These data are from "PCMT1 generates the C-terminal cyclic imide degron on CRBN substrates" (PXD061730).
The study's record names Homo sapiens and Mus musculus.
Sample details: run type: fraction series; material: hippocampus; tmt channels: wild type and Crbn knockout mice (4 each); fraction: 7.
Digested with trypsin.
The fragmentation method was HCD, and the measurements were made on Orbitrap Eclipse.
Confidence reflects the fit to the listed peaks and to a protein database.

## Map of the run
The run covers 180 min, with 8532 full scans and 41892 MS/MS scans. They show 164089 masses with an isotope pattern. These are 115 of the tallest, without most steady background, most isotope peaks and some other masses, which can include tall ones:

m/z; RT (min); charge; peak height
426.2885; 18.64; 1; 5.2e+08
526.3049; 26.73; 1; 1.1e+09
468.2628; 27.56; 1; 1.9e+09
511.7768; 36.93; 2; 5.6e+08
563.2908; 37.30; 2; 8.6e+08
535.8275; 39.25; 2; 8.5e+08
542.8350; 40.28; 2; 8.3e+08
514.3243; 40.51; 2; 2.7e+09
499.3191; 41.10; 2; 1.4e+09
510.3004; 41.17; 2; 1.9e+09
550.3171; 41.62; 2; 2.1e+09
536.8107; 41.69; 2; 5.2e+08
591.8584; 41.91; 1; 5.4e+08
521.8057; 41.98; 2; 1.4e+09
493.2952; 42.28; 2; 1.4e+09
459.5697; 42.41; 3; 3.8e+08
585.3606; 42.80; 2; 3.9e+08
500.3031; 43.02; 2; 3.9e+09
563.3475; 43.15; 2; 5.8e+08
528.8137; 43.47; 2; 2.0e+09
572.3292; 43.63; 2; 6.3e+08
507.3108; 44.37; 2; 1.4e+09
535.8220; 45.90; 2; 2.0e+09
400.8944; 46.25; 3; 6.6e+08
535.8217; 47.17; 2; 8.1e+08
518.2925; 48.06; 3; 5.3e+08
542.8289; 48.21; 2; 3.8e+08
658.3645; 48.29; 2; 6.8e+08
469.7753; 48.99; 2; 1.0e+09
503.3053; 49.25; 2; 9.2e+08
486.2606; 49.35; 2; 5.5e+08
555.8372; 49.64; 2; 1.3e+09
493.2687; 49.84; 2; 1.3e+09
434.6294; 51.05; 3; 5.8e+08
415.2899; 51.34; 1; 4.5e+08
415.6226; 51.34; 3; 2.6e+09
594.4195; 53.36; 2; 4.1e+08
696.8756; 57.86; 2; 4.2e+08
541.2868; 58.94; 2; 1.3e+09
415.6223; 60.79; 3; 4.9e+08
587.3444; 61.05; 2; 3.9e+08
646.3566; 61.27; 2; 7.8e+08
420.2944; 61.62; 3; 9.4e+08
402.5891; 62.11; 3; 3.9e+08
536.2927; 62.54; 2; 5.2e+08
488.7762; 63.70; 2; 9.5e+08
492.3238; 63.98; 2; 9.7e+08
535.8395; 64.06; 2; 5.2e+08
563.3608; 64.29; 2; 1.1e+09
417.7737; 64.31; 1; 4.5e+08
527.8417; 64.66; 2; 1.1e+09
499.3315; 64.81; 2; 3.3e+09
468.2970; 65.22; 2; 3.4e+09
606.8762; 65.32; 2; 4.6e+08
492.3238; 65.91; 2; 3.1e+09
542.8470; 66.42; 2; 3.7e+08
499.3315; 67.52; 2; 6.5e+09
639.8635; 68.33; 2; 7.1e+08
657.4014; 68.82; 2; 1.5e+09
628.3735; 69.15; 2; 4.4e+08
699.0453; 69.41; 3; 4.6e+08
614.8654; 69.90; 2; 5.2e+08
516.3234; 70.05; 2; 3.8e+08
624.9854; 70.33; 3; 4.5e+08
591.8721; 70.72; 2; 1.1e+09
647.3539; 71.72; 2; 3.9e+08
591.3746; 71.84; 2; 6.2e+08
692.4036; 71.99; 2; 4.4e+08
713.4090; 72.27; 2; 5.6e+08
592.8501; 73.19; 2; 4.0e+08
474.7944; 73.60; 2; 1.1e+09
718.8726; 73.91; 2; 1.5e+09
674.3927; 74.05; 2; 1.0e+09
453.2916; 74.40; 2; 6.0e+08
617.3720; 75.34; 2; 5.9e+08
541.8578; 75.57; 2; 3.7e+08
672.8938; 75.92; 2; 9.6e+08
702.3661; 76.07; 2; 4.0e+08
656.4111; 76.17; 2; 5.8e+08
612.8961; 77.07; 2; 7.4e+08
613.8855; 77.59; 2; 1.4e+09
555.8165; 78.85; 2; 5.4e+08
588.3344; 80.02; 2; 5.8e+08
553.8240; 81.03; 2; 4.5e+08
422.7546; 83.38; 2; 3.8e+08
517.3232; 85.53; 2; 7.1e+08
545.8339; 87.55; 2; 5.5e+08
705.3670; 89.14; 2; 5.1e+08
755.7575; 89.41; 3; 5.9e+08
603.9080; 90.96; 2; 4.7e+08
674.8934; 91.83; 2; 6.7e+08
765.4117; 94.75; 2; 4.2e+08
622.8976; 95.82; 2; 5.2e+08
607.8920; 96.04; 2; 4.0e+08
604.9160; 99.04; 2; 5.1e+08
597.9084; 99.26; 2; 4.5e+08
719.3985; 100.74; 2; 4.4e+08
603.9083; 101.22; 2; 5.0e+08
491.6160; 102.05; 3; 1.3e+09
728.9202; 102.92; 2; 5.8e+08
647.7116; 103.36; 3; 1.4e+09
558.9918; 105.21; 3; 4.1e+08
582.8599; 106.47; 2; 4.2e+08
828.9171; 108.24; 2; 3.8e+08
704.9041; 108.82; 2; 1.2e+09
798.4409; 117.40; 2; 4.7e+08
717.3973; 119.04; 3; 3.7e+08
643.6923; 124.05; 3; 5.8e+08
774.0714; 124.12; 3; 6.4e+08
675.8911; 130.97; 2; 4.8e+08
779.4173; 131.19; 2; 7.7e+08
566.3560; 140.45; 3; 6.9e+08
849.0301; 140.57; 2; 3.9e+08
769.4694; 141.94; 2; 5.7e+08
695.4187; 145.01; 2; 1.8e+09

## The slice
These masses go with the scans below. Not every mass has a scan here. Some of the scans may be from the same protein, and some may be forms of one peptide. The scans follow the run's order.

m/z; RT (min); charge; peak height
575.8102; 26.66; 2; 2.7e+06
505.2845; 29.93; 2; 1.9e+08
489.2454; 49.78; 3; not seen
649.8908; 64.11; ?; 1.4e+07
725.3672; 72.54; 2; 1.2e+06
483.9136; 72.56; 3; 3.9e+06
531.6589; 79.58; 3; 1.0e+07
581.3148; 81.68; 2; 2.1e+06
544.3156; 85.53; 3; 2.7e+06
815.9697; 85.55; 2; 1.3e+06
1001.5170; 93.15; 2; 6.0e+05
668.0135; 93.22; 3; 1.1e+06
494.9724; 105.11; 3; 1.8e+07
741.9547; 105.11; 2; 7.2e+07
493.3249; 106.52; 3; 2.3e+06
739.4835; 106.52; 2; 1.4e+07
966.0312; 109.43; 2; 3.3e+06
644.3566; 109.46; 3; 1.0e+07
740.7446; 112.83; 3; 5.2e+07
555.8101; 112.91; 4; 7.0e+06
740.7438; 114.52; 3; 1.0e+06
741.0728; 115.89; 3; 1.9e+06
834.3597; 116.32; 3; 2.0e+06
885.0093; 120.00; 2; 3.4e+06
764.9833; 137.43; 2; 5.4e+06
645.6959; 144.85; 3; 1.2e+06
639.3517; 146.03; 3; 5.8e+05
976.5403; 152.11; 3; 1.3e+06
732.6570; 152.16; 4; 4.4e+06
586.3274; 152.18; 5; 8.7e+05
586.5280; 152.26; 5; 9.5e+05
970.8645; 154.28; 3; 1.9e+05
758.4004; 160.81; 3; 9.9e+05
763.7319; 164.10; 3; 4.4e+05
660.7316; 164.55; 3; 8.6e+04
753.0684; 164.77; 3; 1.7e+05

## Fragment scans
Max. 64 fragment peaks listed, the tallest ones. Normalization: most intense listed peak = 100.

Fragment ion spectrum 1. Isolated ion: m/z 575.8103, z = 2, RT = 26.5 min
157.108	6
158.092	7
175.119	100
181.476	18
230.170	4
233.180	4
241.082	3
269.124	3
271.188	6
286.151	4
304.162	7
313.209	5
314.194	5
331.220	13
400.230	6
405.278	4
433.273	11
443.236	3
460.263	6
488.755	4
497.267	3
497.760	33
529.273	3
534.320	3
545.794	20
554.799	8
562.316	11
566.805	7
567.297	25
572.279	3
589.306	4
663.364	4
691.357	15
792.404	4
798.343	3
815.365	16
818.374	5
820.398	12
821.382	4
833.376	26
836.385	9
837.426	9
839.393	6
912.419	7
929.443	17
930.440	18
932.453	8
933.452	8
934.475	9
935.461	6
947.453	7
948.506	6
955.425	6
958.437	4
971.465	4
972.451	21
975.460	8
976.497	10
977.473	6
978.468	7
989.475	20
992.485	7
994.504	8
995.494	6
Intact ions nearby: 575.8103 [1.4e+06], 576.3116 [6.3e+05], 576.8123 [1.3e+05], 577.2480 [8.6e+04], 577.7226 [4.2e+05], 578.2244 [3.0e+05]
Call: (+304.21)-AGEEERR (confidence 0.90)
From: LIM domain only protein 7 (LMO7, Q8WWI1, Homo sapiens)
Annotated peaks:
157.108,y1-H2O
158.092,y1-NH3
175.119,y1
286.151,y4-H2O^2
313.209,y2-H2O
314.194,y2-NH3
331.220,y2
405.278,a2
433.273,b2
443.236,y3-NH3
460.263,y3
488.755,b6^2
534.320,a3
562.316,b3
566.805,precursor-H2O^2
567.297,precursor-NH3^2
572.279,y4-NH3
589.306,y4
663.364,a4
691.357,b4
792.404,a5
820.398,b5
948.506,a6
976.497,b6

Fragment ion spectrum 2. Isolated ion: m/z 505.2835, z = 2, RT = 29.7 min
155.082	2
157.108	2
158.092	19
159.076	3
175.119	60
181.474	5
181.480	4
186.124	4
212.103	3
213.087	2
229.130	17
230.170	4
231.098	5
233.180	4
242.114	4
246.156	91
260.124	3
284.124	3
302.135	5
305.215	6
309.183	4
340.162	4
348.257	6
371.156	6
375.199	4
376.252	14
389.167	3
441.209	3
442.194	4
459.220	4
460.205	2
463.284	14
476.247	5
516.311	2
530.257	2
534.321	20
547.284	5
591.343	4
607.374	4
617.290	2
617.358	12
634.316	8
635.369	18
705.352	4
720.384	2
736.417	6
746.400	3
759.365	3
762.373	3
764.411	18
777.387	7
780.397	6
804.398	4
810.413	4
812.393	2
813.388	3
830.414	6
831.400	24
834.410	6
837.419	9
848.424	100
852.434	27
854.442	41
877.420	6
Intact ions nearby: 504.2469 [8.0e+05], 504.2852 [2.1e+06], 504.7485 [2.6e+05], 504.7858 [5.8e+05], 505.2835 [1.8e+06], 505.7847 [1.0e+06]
Call: (+304.21)-ASATEAR (confidence 0.99)
From: Huntingtin-interacting protein 1-related protein (Hip1r, Q9JKY5)
Annotated peaks:
157.108,y1-H2O
158.092,y1-NH3
159.076,int SA
175.119,y1
213.087,int TE-H2O
229.130,y2-NH3
231.098,int TE
242.114,int SAT-H2O
246.156,y2
260.124,int SAT
284.124,int ATE-H2O
302.135,int ATE
305.215,intact tag
348.257,a1
375.199,y3
376.252,b1
389.167,int SATE
459.220,y4-NH3
463.284,b2
476.247,y4
516.311,b3-H2O
530.257,y5-NH3
534.321,b3
547.284,y5
607.374,a4
617.290,y6-NH3
617.358,b4-H2O
634.316,y6
635.369,b4
736.417,a5
746.400,b5-H2O
764.411,b5

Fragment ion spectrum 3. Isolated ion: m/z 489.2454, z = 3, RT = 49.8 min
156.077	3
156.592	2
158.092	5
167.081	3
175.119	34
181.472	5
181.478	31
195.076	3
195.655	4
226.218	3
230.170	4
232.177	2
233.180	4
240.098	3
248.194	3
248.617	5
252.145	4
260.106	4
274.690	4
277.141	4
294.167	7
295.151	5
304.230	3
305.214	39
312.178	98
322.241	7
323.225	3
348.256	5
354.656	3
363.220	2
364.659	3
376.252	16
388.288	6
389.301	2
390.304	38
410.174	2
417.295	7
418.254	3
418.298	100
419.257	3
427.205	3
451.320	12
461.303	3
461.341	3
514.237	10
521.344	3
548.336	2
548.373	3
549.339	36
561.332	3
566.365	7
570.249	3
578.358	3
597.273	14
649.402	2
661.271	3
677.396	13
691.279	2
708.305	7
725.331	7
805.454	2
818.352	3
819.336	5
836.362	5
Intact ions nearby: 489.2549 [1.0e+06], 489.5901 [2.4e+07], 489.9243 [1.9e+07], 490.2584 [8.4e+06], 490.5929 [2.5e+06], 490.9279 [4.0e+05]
Call: (+304.21)-IMQQM(+15.99)SDHR (confidence 0.99)
From: N(G),N(G)-dimethylarginine dimethylaminohydrolase 1 (Ddah1, Q9CWS0)
Annotated peaks:
156.592,y2^2
158.092,y1-NH3
175.119,y1
248.617,y4-H2O^2
260.106,int MQ
294.167,y2-H2O
295.151,y2-NH3
305.214,intact tag
312.178,y2
390.304,a1
410.174,y3-NH3
418.298,b1
427.205,y3
514.237,y4
521.344,a2
549.339,b2
597.273,y5-CH4SO
649.402,a3
661.271,y5
677.396,b3
725.331,y6-CH4SO
805.454,b4

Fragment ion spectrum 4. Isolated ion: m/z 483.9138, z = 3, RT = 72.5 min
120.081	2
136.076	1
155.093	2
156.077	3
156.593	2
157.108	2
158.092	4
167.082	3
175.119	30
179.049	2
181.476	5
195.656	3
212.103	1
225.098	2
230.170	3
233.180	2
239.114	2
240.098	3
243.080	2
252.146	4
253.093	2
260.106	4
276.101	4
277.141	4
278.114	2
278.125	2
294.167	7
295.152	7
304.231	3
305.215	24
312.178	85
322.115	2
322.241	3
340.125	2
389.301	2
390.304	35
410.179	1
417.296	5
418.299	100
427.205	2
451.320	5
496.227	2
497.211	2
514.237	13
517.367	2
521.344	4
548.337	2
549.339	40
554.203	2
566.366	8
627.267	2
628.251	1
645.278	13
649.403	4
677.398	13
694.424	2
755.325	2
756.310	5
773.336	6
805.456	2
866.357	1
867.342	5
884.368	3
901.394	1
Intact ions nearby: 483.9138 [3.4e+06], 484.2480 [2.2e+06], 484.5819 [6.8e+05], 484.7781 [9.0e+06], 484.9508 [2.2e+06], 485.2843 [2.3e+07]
Relative to scan 3, this peptide measures about 15.99 Da lighter. Shared peaks include scan 3's b2, b3, b4, y1, y2, y2^2, y3 and y4. Moved by the same mass: that scan's y5 to 645.278.
Call: (+304.21)-IMQQMSDHR (confidence 0.99)
From: N(G),N(G)-dimethylarginine dimethylaminohydrolase 1 (Ddah1, Q9CWS0)
Annotated peaks:
156.593,y2^2
157.108,y1-H2O
158.092,y1-NH3
175.119,y1
225.098,int DH-CO
253.093,int DH
260.106,int MQ
294.167,y2-H2O
295.152,y2-NH3
305.215,intact tag
312.178,y2
322.115,int SDH-H2O
340.125,int SDH
390.304,a1
410.179,y3-NH3
418.299,b1
427.205,y3
496.227,y4-H2O
497.211,y4-NH3
514.237,y4
521.344,a2
549.339,b2
627.267,y5-H2O
628.251,y5-NH3
645.278,y5
649.403,a3
677.398,b3
755.325,y6-H2O
756.310,y6-NH3
773.336,y6
805.456,b4
884.368,y7-NH3
901.394,y7

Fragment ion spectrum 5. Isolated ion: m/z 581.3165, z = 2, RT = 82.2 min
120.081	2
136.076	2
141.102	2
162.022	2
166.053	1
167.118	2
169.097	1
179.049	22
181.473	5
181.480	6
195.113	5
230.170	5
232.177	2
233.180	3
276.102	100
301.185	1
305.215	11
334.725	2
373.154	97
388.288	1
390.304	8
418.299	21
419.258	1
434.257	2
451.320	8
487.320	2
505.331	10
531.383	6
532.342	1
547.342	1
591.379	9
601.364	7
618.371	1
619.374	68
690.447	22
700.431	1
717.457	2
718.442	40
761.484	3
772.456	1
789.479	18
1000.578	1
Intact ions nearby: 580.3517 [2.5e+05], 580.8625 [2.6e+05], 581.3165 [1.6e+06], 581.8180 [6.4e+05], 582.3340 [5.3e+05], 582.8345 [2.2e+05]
Call: (+304.21)-LSNVAPPC(+57.02) (confidence 0.99)
From: Microtubule-associated protein RP/EB family member 3 (Mapre3, Q6PER3)
Annotated peaks:
141.102,int AP-CO
167.118,int PP-CO
169.097,int AP
179.049,y1
195.113,int PP
276.102,y2
305.215,intact tag
373.154,y3
390.304,a1
418.299,b1
487.320,b2-H2O
505.331,b2
591.379,a3
601.364,b3-H2O
619.374,b3
690.447,a4
700.431,b4-H2O
718.442,b4
761.484,a5
772.456,b5-NH3
789.479,b5

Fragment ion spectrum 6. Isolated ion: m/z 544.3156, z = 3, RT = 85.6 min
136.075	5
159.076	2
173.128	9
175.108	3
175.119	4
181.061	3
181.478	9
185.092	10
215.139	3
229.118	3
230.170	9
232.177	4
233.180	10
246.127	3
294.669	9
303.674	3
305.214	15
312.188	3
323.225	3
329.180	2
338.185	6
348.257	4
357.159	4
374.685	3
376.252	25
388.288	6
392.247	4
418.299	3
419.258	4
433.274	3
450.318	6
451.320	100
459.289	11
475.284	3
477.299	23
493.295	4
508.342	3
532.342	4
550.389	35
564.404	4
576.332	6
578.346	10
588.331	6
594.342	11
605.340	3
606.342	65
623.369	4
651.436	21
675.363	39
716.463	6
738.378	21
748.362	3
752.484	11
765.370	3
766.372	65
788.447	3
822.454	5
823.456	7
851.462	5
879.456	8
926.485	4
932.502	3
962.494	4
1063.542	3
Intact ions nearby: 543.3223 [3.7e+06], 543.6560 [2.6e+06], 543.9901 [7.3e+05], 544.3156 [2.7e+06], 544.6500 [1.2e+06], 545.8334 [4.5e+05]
Call: (+304.21)-ATEC(+57.02)LTTVK(+304.21) (confidence 0.99)
From: DNA excision repair protein ERCC-1 (Ercc1, P07903)
Annotated peaks:
215.139,int LT
305.214,intact tag
348.257,a1
376.252,b1
451.320,y1
459.289,b2-H2O
477.299,b2
550.389,y2
578.346,a3
588.331,b3-H2O
606.342,b3
651.436,y3
738.378,a4
748.362,b4-H2O
752.484,y4
766.372,b4
851.462,a5
879.456,b5
962.494,b6-H2O
1063.542,b7-H2O

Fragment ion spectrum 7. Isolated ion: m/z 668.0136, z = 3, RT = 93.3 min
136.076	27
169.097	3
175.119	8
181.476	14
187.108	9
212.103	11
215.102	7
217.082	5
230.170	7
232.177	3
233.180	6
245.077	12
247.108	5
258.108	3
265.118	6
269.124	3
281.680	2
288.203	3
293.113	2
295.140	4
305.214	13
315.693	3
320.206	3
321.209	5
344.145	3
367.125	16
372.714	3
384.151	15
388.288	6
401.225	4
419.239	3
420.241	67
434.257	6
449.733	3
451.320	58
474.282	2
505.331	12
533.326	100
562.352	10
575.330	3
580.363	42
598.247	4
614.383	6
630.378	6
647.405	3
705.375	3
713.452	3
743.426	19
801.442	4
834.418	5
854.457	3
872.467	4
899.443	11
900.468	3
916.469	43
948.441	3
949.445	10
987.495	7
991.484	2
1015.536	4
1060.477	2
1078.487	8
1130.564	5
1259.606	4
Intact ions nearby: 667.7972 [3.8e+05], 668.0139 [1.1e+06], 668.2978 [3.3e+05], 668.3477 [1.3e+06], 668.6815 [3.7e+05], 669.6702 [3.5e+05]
Call: (+304.21)-DLPNGDVDEYEK(+304.21) (confidence 0.99)
From: ATP-dependent RNA helicase DDX50 (Ddx50, Q99MJ9)
Annotated peaks:
136.076,imm. Y
187.108,int DV-CO
212.103,int PN
215.102,int DV
217.082,int DE-CO
245.077,int DE
265.118,int EY-CO
269.124,int PNG
281.680,y2-H2O^2
293.113,int EY
305.214,intact tag
344.145,int VDE
384.151,int PNGD
420.241,b1
451.320,y1
505.331,a2
533.326,b2
562.352,y2-H2O
580.363,y2
598.247,int PNGDVD
630.378,b3
743.426,y3
801.442,b5
854.457,y4-H2O
872.467,y4
899.443,b6-NH3
916.469,b6
987.495,y5
1015.536,b7
1130.564,b8
1259.606,b9

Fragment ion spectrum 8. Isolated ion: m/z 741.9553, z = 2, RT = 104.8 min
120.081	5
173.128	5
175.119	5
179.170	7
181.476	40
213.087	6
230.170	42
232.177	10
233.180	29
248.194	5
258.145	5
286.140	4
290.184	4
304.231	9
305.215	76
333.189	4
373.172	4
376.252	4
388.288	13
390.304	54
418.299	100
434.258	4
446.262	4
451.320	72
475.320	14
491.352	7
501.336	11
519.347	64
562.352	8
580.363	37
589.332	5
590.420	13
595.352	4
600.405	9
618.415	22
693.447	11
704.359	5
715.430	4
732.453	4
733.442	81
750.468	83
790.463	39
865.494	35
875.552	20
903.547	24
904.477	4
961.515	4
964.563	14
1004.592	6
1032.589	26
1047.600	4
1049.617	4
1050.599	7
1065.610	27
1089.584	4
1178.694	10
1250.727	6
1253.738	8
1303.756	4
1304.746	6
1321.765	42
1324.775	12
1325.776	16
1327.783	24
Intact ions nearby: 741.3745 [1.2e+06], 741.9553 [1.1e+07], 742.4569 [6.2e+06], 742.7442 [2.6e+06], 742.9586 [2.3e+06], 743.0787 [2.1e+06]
Call: (+304.21)-LTVDGLEK(+304.21) (confidence 0.99)
From: Microtubule-associated protein RP/EB family member 3 (Mapre3, Q6PER3)
Annotated peaks:
286.140,int DGL
305.215,intact tag
373.172,int TVDG
390.304,a1
418.299,b1
451.320,y1
491.352,a2
501.336,b2-H2O
519.347,b2
562.352,y2-H2O
580.363,y2
590.420,a3
600.405,b3-H2O
618.415,b3
693.447,y3
715.430,b4-H2O
732.453,y4-H2O
733.442,b4
750.468,y4
790.463,b5
865.494,y5
875.552,a6
903.547,b6
964.563,y6
1004.592,a7
1032.589,b7
1047.600,y7-H2O
1065.610,y7

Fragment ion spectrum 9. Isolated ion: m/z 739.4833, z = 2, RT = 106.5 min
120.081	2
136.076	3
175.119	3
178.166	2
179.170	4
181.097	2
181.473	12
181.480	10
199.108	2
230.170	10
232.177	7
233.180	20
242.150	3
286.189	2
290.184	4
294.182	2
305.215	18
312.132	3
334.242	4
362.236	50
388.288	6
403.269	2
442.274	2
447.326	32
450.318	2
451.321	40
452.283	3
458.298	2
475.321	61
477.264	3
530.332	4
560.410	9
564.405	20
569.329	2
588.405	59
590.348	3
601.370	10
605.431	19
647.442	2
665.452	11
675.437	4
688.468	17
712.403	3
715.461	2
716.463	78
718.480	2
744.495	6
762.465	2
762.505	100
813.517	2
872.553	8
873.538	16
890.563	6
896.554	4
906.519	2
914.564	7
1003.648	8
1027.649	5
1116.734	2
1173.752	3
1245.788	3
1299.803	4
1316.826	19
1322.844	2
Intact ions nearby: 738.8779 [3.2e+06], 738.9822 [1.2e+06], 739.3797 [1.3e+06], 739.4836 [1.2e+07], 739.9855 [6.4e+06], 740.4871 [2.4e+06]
Call: (+304.21)-GILQPTLK(+304.21) (confidence 0.99)
From: Phosphatidate cytidylyltransferase 1 (Cds1, P98191)
Annotated peaks:
181.097,int PT-H2O
199.108,int PT
242.150,int LQ
305.215,intact tag
334.242,a1
362.236,b1
447.326,a2
451.321,y1
475.321,b2
560.410,a3
564.405,y2
588.405,b3
647.442,y3-H2O
665.452,y3
688.468,a4
716.463,b4
744.495,y4-H2O
762.505,y4
813.517,b5
872.553,y5-H2O
873.538,y5-NH3
890.563,y5
896.554,b6-H2O
914.564,b6
1003.648,y6
1027.649,b7
1116.734,y7

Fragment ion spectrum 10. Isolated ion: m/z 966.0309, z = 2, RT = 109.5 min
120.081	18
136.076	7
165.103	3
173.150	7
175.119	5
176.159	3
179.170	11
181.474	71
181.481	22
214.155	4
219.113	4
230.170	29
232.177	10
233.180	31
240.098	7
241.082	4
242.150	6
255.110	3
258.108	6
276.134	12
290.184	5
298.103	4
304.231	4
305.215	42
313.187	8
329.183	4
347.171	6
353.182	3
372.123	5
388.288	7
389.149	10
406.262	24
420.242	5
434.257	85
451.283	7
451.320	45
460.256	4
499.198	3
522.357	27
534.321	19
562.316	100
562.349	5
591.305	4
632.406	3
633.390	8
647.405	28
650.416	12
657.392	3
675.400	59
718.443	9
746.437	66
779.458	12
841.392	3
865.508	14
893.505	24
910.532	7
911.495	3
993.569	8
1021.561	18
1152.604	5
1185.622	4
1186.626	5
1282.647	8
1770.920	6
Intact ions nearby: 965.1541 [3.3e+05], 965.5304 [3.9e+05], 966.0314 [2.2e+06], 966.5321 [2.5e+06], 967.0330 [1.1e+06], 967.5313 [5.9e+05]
Call: (+304.21)-EQLAFQMEQAK(+304.21) (confidence 0.99)
From: Huntingtin-interacting protein 1-related protein (Hip1r, Q9JKY5)
Annotated peaks:
120.081,imm. F
214.155,int QL-CO
219.113,int AF
240.098,int EQ-H2O
242.150,int QL
258.108,int EQ
276.134,int FQ
305.215,intact tag
313.187,int QLA
347.171,int AFQ
389.149,int QME
406.262,a1
434.257,b1
451.320,y1
460.256,int QLAF
522.357,y2
534.321,a2
562.316,b2
632.406,y3-H2O
633.390,y3-NH3
647.405,a3
650.416,y3
657.392,b3-H2O
675.400,b3
718.443,a4
746.437,b4
779.458,y4
865.508,a5
893.505,b5
993.569,a6
1021.561,b6
1152.604,b7
1185.622,y7
1186.626,y7 iso1

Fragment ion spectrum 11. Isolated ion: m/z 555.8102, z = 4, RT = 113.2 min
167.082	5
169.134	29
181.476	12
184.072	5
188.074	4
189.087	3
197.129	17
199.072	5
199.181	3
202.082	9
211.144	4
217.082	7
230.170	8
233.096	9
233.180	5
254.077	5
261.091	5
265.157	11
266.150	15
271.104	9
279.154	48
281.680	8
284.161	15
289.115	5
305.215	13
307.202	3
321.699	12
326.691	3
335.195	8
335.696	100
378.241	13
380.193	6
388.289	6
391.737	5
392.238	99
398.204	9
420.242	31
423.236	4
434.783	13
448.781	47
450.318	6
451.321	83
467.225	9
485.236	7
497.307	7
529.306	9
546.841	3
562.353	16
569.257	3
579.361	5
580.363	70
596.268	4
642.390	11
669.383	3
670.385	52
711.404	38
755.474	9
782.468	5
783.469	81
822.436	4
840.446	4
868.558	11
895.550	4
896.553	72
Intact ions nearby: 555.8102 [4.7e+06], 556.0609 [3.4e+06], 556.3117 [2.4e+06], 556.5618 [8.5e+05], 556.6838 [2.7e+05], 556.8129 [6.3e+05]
Call: (+304.21)-DHLLIPVSNSEMEK(+304.21) (confidence 0.99)
From: N(G),N(G)-dimethylarginine dimethylaminohydrolase 1 (Ddah1, Q9CWS0)
Annotated peaks:
169.134,int PV-CO
184.072,int SN-H2O
189.087,int SE-CO
197.129,int PV
199.072,int SE-H2O
202.082,int SN
211.144,int IP
217.082,int SE
233.096,int EM-CO
261.091,int EM
266.150,int PVS-H2O
271.104,int SNS-H2O
279.154,b2^2
281.680,y2-H2O^2
284.161,int PVS
289.115,int SNS
305.215,intact tag
326.691,b3-H2O^2
335.696,b3^2
392.238,b4^2
398.204,int PVSN
420.242,b1
448.781,b5^2
451.321,y1
485.236,int PVSNS
497.307,b6^2
529.306,a2
546.841,b7^2
562.353,y2-H2O
580.363,y2
642.390,a3
670.385,b3
711.404,y3
755.474,a4
783.469,b4
822.436,y4-H2O
840.446,y4
868.558,a5
896.553,b5

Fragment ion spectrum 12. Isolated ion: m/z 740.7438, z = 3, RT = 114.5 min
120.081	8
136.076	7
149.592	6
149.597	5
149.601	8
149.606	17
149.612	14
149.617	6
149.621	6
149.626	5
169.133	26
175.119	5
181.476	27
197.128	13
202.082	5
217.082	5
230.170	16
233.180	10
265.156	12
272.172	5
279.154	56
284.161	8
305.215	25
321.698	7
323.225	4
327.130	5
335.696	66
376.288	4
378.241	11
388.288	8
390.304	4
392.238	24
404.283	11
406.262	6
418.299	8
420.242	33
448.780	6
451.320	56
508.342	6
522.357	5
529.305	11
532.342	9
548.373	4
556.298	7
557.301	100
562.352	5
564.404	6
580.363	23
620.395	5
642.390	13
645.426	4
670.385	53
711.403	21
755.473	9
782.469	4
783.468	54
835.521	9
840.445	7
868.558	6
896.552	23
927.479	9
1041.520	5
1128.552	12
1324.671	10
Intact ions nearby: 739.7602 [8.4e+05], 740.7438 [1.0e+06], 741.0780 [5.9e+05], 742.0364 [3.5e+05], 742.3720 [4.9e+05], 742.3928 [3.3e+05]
The same neutral mass as scan 11, at another charge. The peaks in common include scan 11's b4, b4^2, b5, b5^2, y1, y2, y3 and y4.
Call: (+304.21)-DHLLIPVSNSEMEK(+304.21) (confidence 0.99)
From: N(G),N(G)-dimethylarginine dimethylaminohydrolase 1 (Ddah1, Q9CWS0)
Annotated peaks:
169.133,int PV-CO
197.128,int PV
202.082,int SN
217.082,int SE
279.154,b2^2
284.161,int PVS
305.215,intact tag
335.696,b3^2
392.238,b4^2
420.242,b1
448.780,b5^2
451.320,y1
529.305,a2
557.301,b2
562.352,y2-H2O
580.363,y2
642.390,a3
670.385,b3
711.403,y3
755.473,a4
783.468,b4
840.445,y4
868.558,a5
896.552,b5
927.479,y5
1041.520,y6
1128.552,y7
1324.671,y9

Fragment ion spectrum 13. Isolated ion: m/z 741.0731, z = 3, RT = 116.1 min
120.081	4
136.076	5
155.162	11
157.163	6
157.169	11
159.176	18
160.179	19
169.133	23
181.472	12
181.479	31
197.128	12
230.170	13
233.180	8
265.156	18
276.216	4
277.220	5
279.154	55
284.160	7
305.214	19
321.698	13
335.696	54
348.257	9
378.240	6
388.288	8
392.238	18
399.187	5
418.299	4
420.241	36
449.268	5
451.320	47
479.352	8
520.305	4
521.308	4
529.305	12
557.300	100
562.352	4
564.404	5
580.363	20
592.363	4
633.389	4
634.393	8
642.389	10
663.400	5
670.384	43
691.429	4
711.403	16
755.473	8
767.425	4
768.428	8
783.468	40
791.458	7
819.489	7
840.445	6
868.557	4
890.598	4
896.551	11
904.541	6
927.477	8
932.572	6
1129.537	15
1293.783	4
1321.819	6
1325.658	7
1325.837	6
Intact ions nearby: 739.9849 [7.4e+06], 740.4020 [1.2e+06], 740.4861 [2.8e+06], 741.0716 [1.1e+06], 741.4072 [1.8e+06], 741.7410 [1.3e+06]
Compared with scan 11, this peptide measures about 0.99 Da heavier. Shared peaks include that scan's b3^2, b4, b4^2, b5, y1, y2, y3 and y4.
Call: (+304.21)-DHLLIPVSN(+0.98)SEMEK(+304.21) (confidence 0.98)
From: N(G),N(G)-dimethylarginine dimethylaminohydrolase 1 (Ddah1, Q9CWS0)
Annotated peaks:
169.133,int PV-CO
197.128,int PV
279.154,b2^2
284.160,int PVS
305.214,intact tag
335.696,b3^2
392.238,b4^2
399.187,int PVSN(+0.98)
420.241,b1
451.320,y1
529.305,a2
557.300,b2
562.352,y2-H2O
580.363,y2
642.389,a3
670.384,b3
711.403,y3
755.473,a4
783.468,b4
840.445,y4
868.557,a5
896.551,b5
927.477,y5
1129.537,y7
1325.658,y9

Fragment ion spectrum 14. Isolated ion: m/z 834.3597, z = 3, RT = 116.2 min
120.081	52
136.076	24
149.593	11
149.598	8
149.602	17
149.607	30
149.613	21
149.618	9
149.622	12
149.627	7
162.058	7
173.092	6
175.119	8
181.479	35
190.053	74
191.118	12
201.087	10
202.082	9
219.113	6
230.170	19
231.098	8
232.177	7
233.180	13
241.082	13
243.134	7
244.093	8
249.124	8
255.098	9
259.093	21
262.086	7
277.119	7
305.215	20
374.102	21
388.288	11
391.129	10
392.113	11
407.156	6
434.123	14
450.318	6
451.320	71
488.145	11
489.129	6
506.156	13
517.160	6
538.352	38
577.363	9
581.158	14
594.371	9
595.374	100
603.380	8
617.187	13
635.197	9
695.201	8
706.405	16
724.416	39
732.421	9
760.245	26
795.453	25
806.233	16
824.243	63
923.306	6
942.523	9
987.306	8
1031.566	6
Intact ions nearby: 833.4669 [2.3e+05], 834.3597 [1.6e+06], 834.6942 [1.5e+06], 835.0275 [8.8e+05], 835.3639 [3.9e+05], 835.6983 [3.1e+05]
Call: (+42.01)-M(+15.99)EDM(+15.99)NEYSNIEEFAEGSK(+304.21) (confidence 0.99)
From: Heterogeneous nuclear ribonucleoprotein D-like (Hnrnpdl, Q9Z130)
Annotated peaks:
120.081,imm. F
136.076,imm. Y
162.058,a1
173.092,int AE-CO
190.053,b1
191.118,int FA-CO
201.087,int AE
202.082,int SN
219.113,int FA
231.098,int EE-CO
241.082,int EE-H2O
243.134,int IE
244.093,int NE
249.124,int EF-CO
255.098,b2-CH4SO
259.093,int EE
262.086,int M(+15.99)N
277.119,int EF
305.215,intact tag
374.102,int EDM(+15.99)-H2O
391.129,int M(+15.99)NE
392.113,int EDM(+15.99)
407.156,int NEY
434.123,b3
451.320,y1
506.156,int EDM(+15.99)N
517.160,b4-CH4SO
538.352,y2
577.363,y3-H2O
581.158,b4
595.374,y3
695.201,b5
706.405,y4-H2O
724.416,y4
760.245,b6-CH4SO
795.453,y5
806.233,b6-H2O
824.243,b6
923.306,b7-CH4SO
942.523,y6
987.306,b7

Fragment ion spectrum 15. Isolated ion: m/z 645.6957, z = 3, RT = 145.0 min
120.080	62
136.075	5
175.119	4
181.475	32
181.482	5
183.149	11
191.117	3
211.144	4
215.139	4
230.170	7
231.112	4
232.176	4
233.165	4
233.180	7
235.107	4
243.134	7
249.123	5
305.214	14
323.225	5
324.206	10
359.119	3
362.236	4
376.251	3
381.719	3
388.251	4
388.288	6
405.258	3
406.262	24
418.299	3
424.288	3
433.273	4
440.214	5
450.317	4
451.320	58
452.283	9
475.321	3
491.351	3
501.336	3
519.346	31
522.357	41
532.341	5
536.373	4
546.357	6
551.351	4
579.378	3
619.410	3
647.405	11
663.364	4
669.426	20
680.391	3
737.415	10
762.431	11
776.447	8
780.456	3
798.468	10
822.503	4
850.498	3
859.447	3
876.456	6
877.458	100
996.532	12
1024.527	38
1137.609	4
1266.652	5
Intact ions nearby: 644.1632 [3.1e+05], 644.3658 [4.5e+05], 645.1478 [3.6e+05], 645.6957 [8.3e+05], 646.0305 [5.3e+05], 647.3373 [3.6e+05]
Call: (+304.21)-TLQDDFLEFAK(+304.21) (confidence 0.99)
From: Protein SERAC1 (Serac1, Q3U213)
Annotated peaks:
120.080,imm. F
215.139,int LE-CO
243.134,int LE
305.214,intact tag
359.119,int QDD
406.262,b1
451.320,y1
491.351,a2
501.336,b2-H2O
519.346,b2
522.357,y2
619.410,a3
647.405,b3
669.426,y3
762.431,b4
780.456,y4-H2O
798.468,y4
859.447,b5-H2O
877.458,b5
996.532,a6
1024.527,b6
1137.609,b7
1266.652,b8

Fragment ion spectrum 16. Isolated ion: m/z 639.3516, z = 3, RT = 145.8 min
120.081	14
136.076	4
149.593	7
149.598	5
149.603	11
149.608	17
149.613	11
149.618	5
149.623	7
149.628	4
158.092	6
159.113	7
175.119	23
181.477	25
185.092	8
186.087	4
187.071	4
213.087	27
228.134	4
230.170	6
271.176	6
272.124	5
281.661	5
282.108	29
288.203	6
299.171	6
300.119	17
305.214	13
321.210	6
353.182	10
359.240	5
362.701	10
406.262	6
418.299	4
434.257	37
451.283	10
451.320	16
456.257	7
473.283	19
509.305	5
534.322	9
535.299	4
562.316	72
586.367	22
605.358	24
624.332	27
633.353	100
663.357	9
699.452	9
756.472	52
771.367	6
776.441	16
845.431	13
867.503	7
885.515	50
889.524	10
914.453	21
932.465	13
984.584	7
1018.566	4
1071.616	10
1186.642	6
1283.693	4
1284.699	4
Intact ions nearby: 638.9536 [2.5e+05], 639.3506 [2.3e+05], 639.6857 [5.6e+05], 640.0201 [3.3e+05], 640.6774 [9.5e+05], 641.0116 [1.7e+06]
Call: (+304.21)-EQAPDSVEGLLNALR (confidence 0.99)
From: CYFIP-related Rac1 interactor A (Cyria, Q8BHZ0)
Annotated peaks:
158.092,y1-NH3
175.119,y1
185.092,int PD-CO
186.087,int NA
187.071,int EG
213.087,int PD
228.134,int LN
271.176,y2-NH3
282.108,int PDS-H2O
288.203,y2
299.171,int LNA
300.119,int PDS
305.214,intact tag
359.240,y3
406.262,a1
434.257,b1
456.257,y4-NH3
473.283,y4
534.322,a2
562.316,b2
586.367,y5
605.358,a3
633.353,b3
699.452,y6
756.472,y7
845.431,b5
867.503,y8-H2O
885.515,y8
914.453,b6-H2O
932.465,b6
984.584,y9
1071.616,y10
1186.642,y11
1283.693,y12
1284.699,y12 iso1

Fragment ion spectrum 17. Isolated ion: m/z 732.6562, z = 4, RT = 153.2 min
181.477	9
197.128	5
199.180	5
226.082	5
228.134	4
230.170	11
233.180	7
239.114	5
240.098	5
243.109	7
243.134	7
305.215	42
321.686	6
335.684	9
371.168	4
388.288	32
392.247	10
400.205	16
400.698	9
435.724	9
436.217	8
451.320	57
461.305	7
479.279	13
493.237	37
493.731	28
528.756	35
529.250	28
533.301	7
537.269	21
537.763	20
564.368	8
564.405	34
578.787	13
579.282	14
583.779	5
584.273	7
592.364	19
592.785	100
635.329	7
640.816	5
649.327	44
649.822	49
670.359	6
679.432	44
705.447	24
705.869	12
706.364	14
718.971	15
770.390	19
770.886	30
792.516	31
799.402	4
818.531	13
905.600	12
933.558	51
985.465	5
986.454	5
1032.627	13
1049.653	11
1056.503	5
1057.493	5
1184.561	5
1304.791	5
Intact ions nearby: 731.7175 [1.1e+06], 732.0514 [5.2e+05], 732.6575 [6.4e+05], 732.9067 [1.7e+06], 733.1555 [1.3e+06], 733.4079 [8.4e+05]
Call: (+304.21)-NGGHEADAQILELNQQLLDLK(+304.21) (confidence 0.99)
From: Microtubule-associated protein RP/EB family member 3 (Mapre3, Q6PER3)
Annotated peaks:
228.134,int LN
243.109,int NQ
243.134,int LE
305.215,intact tag
335.684,b4^2
371.168,int NQQ
400.205,b5^2
435.724,b6^2
451.320,y1
493.237,b7^2
528.756,b8^2
533.301,b3
564.405,y2
583.779,b9-H2O^2
584.273,b9-NH3^2
592.785,b9^2
640.816,b10-NH3^2
649.327,b10^2
670.359,b4
679.432,y3
705.869,b11^2
706.364,b11^2 iso1
770.390,b12^2
770.886,b12^2 iso1
792.516,y4
799.402,b5
905.600,y5
985.465,b7
1056.503,b8
1184.561,b9

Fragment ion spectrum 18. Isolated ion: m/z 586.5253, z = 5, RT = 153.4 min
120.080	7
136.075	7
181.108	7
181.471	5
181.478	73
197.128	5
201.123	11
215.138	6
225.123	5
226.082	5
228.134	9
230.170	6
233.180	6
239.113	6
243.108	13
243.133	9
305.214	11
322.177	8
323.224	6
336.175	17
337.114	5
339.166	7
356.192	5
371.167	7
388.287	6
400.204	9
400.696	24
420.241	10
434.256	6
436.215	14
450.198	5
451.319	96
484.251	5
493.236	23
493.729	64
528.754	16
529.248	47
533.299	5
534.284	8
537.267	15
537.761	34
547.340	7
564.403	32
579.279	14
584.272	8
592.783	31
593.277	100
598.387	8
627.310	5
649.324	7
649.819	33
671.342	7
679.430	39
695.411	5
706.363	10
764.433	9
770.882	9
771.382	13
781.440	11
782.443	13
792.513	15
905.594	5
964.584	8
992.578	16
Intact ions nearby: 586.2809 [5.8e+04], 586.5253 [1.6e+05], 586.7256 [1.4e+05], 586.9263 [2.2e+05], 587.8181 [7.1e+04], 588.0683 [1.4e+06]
Relative to scan 17, the neutral mass is about 0.99 Da heavier. The peaks in common include that scan's y1, y2, y3, y4 and y5. Shifted by that mass, divided by the ion's charge: that scan's b3 to 534.284, b4 to 671.342, b4^2 to 336.175, b5^2 to 400.696, b6^2 to 436.215.
Call: (+304.21)-N(+0.98)GGHEADAQILELNQQLLDLK(+304.21) (confidence 0.99)
From: Microtubule-associated protein RP/EB family member 3 (Mapre3, Q6PER3)
Annotated peaks:
215.138,int LE-CO
225.123,int LE-H2O
228.134,int LN
243.108,int NQ
243.133,int LE
305.214,intact tag
336.175,b4^2
356.192,int LNQ
371.167,int NQQ
400.696,b5^2
420.241,b1
436.215,b6^2
451.319,y1
484.251,int LNQQ
493.729,b7^2
529.248,b8^2
534.284,b3
564.403,y2
584.272,b9-H2O^2
593.277,b9^2
649.819,b10^2
671.342,b4
679.430,y3
706.363,b11^2
770.882,b12^2
771.382,b12^2 iso1
792.513,y4
905.594,y5

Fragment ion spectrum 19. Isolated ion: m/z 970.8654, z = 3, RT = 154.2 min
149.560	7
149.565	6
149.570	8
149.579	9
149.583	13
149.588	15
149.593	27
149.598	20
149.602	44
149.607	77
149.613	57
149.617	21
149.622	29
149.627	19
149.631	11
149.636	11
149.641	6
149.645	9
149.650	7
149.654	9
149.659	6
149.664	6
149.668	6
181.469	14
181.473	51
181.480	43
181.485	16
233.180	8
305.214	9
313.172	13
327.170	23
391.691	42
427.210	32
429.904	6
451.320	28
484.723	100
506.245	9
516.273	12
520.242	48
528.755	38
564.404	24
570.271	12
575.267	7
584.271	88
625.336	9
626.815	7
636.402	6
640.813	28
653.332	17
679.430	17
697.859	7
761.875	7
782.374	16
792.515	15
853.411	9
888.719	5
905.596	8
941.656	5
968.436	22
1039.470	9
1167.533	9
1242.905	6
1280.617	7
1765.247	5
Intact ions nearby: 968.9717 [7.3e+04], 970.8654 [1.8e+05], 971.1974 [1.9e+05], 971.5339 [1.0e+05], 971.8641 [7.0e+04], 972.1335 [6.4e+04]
Relative to scan 17, the neutral mass is about 17.02 Da lighter. Recurring here: scan 17's y1, y2, y3, y4 and y5. Moved by the same mass, divided by the ion's charge: that scan's b3 to 516.273, b4 to 653.332, b4^2 to 327.170, b5 to 782.374, b5^2 to 391.691.
Call: (+304.21)-N(-17.03)GGHEADAQILELNQQLLDLK(+304.21) (confidence 0.70); something else (confidence 0.30)
From: Microtubule-associated protein RP/EB family member 3 (Mapre3, Q6PER3), if the peptide is right
Annotated peaks:
305.214,intact tag
327.170,b4^2
391.691,b5^2
427.210,b6^2
451.320,y1
484.723,b7^2
516.273,b3
520.242,b8^2
564.404,y2
575.267,b9-H2O^2
584.271,b9^2
625.336,a4
640.813,b10^2
653.332,b4
679.430,y3
761.875,b12^2
782.374,b5
792.515,y4
853.411,b6
905.596,y5
968.436,b7
1039.470,b8
1167.533,b9
1280.617,b10

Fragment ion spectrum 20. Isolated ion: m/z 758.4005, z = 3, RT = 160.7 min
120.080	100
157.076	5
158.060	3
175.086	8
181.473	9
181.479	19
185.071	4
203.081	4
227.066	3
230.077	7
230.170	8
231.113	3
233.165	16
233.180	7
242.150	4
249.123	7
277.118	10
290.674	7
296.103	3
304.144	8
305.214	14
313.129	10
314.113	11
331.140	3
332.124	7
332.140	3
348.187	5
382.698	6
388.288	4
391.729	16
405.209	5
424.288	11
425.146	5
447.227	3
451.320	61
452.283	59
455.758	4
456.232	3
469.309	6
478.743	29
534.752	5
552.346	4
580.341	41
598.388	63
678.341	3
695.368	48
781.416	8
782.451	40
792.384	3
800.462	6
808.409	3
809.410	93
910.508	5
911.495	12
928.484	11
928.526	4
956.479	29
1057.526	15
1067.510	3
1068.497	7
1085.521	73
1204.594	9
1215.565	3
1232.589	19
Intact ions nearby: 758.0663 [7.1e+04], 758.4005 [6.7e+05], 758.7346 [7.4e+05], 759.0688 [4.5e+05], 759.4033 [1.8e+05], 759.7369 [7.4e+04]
Call: (+304.21)-FQDNFEFIQW(+15.99)FK(+304.21) (confidence 0.90)
From: Microtubule-associated protein RP/EB family member 3 (Mapre3, Q6PER3)
Annotated peaks:
120.080,imm. F
230.077,int DN
242.150,int IQ
249.123,int FE-CO
277.118,int FE
305.214,intact tag
331.140,int QW(+15.99)
424.288,a1
451.320,y1
452.283,b1
552.346,a2
580.341,b2
598.388,y2
678.341,b3-NH3
695.368,b3
781.416,a4
782.451,y3-H2O
792.384,b4-NH3
800.462,y3
809.410,b4
910.508,y4-H2O
911.495,y4-NH3
928.484,a5
928.526,y4
956.479,b5
1057.526,a6
1067.510,b6-H2O
1068.497,b6-NH3
1085.521,b6
1204.594,a7
1215.565,b7-NH3
1232.589,b7

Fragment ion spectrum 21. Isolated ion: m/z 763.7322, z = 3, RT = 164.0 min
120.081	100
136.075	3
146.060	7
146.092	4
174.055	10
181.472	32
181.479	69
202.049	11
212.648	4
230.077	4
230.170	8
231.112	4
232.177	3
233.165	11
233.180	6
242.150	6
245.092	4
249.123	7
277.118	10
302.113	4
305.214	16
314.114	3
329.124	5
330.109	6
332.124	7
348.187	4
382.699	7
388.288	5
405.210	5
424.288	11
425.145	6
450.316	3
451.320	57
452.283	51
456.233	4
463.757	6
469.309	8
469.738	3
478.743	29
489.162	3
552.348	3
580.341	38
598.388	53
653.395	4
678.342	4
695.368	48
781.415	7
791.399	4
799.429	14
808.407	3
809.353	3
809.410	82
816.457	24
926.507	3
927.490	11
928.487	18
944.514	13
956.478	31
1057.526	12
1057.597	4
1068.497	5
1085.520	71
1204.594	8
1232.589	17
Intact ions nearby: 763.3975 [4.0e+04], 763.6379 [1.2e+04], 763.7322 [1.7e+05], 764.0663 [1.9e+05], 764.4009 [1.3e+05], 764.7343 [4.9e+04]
Compared with scan 20, the neutral mass is about 16.00 Da heavier. The peaks in common include that scan's b2, b3, b4, b5, b6, b7, y1 and y2. Shifted by that mass: scan 20's y3 to 816.457, y4 to 944.514.
Call: (+304.21)-FQDNFEFIQW(+31.99)FK(+304.21) (confidence 0.90)
From: Microtubule-associated protein RP/EB family member 3 (Mapre3, Q6PER3)
Annotated peaks:
120.081,imm. F
230.077,int DN
242.150,int IQ
249.123,int FE-CO
277.118,int FE
305.214,intact tag
424.288,a1
451.320,y1
452.283,b1
552.348,a2
580.341,b2
598.388,y2
678.342,b3-NH3
695.368,b3
781.415,a4
791.399,b4-H2O
799.429,y3-NH3
809.410,b4
816.457,y3
926.507,y4-H2O
927.490,y4-NH3
928.487,a5
944.514,y4
956.478,b5
1057.526,a6
1057.597,y5
1068.497,b6-NH3
1085.520,b6
1204.594,a7
1232.589,b7

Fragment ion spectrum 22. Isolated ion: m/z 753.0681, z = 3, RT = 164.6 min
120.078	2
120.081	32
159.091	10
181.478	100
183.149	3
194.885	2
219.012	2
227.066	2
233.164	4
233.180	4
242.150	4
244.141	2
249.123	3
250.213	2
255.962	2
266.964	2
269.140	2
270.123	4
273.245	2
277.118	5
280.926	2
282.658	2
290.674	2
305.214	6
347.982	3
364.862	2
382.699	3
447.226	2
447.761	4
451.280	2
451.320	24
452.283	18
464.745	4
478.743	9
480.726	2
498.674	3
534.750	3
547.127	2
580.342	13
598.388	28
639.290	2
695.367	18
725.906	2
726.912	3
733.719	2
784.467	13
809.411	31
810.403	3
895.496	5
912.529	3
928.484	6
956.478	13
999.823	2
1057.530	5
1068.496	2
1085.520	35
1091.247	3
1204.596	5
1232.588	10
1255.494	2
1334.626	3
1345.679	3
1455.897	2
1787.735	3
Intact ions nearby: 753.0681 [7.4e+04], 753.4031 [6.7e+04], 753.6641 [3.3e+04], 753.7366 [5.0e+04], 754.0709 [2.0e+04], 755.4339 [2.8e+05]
Against scan 20, the neutral mass is about 16.00 Da lighter. Shared peaks include that scan's b2, b3, b4, b5, b6, b7, y1 and y2. Shifted by that mass: scan 20's y3 to 784.467, y4 to 912.529.
Call: (+304.21)-FQDNFEFIQWFK(+304.21) (confidence 0.99)
From: Microtubule-associated protein RP/EB family member 3 (Mapre3, Q6PER3)
Annotated peaks:
120.081,imm. F
159.091,imm. W
242.150,int IQ
249.123,int FE-CO
277.118,int FE
305.214,intact tag
451.320,y1
452.283,b1
580.342,b2
598.388,y2
695.367,b3
784.467,y3
809.411,b4
895.496,y4-NH3
912.529,y4
928.484,a5
956.478,b5
1057.530,a6
1068.496,b6-NH3
1085.520,b6
1204.596,a7
1232.588,b7
1345.679,b8

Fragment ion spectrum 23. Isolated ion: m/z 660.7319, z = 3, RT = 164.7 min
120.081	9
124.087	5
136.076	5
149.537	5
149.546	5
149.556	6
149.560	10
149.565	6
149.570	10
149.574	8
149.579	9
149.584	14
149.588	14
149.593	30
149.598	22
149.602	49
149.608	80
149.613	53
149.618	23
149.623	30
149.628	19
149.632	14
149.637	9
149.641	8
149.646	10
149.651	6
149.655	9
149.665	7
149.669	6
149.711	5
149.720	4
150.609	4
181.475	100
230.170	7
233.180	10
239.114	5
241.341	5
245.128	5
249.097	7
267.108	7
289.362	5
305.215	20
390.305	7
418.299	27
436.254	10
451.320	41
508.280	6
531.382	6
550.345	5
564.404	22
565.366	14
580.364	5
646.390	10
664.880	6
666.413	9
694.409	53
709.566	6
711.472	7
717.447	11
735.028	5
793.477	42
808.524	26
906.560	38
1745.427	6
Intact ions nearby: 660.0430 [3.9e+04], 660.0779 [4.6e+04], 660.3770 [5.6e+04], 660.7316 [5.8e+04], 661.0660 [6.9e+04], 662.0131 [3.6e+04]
Call: (+304.21)-LFEVLHEPFLK(+304.21) (confidence 0.99)
From: DNA excision repair protein ERCC-1 (Ercc1, P07903)
Annotated peaks:
120.081,imm. F
305.215,intact tag
390.305,a1
418.299,b1
451.320,y1
564.404,y2
565.366,b2
666.413,a3
694.409,b3
711.472,y3
793.477,b4
808.524,y4
906.560,b5

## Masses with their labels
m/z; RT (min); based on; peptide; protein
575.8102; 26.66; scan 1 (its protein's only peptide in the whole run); (+304.21)-AGEEERR; LMO7 (rests on one peptide)
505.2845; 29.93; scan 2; (+304.21)-ASATEAR; Hip1r
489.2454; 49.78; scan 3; (+304.21)-IMQQM(+15.99)SDHR; Ddah1
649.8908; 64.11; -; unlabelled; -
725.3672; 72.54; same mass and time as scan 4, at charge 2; (+304.21)-IMQQMSDHR; Ddah1
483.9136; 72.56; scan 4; (+304.21)-IMQQMSDHR; Ddah1
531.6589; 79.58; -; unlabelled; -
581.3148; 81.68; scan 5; (+304.21)-LSNVAPPC(+57.02); Mapre3
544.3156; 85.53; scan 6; (+304.21)-ATEC(+57.02)LTTVK(+304.21); Ercc1
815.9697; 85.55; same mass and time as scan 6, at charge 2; (+304.21)-ATEC(+57.02)LTTVK(+304.21); Ercc1
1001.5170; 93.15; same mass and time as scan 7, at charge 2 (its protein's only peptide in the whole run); (+304.21)-DLPNGDVDEYEK(+304.21); Ddx50 (rests on one peptide)
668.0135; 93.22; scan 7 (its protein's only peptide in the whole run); (+304.21)-DLPNGDVDEYEK(+304.21); Ddx50 (rests on one peptide)
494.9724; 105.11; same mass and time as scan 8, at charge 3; (+304.21)-LTVDGLEK(+304.21); Mapre3
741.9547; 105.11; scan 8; (+304.21)-LTVDGLEK(+304.21); Mapre3
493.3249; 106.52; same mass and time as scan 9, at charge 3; (+304.21)-GILQPTLK(+304.21); Cds1
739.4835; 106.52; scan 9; (+304.21)-GILQPTLK(+304.21); Cds1
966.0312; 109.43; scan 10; (+304.21)-EQLAFQMEQAK(+304.21); Hip1r
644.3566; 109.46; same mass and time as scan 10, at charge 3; (+304.21)-EQLAFQMEQAK(+304.21); Hip1r
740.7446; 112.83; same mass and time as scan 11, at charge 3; (+304.21)-DHLLIPVSNSEMEK(+304.21); Ddah1
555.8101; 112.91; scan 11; (+304.21)-DHLLIPVSNSEMEK(+304.21); Ddah1
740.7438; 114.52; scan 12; (+304.21)-DHLLIPVSNSEMEK(+304.21); Ddah1
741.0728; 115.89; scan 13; (+304.21)-DHLLIPVSN(+0.98)SEMEK(+304.21); Ddah1
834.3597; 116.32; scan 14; (+42.01)-M(+15.99)EDM(+15.99)NEYSNIEEFAEGSK(+304.21); Hnrnpdl
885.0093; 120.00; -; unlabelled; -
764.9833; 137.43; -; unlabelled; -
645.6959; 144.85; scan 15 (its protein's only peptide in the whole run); (+304.21)-TLQDDFLEFAK(+304.21); Serac1 (rests on one peptide)
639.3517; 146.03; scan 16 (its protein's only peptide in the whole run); (+304.21)-EQAPDSVEGLLNALR; Cyria (rests on one peptide)
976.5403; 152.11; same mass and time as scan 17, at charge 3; (+304.21)-NGGHEADAQILELNQQLLDLK(+304.21); Mapre3
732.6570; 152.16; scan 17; (+304.21)-NGGHEADAQILELNQQLLDLK(+304.21); Mapre3
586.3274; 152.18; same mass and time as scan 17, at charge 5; (+304.21)-NGGHEADAQILELNQQLLDLK(+304.21); Mapre3
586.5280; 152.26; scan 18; (+304.21)-N(+0.98)GGHEADAQILELNQQLLDLK(+304.21); Mapre3
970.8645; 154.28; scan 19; (+304.21)-N(-17.03)GGHEADAQILELNQQLLDLK(+304.21) (uncertain); Mapre3, if the peptide is right
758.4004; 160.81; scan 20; (+304.21)-FQDNFEFIQW(+15.99)FK(+304.21); Mapre3
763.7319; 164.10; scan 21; (+304.21)-FQDNFEFIQW(+31.99)FK(+304.21); Mapre3
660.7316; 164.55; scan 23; (+304.21)-LFEVLHEPFLK(+304.21); Ercc1
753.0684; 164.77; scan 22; (+304.21)-FQDNFEFIQWFK(+304.21); Mapre3

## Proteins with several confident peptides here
- Scans 2 and 10: 2 peptides of Huntingtin-interacting protein 1-related protein (Hip1r, Q9JKY5). These scans cover residues 440-446 and 490-500 of its 1068 residues.
- Scans 3, 4, 11, 12 and 13: 2 peptides of N(G),N(G)-dimethylarginine dimethylaminohydrolase 1 (Ddah1, Q9CWS0). These scans cover residues 200-208 and 254-267 of its 285 residues.
- Scans 5, 8, 17, 18, 20, 21 and 22: 4 peptides of Microtubule-associated protein RP/EB family member 3 (Mapre3, Q6PER3). These scans cover residues 101-112, 175-182 and 193-221 of its 281 residues. Scan 19 may belong here too.
- Scans 6 and 23: 2 peptides of DNA excision repair protein ERCC-1 (Ercc1, P07903). These scans cover residues 235-243 and 285-295 of its 298 residues.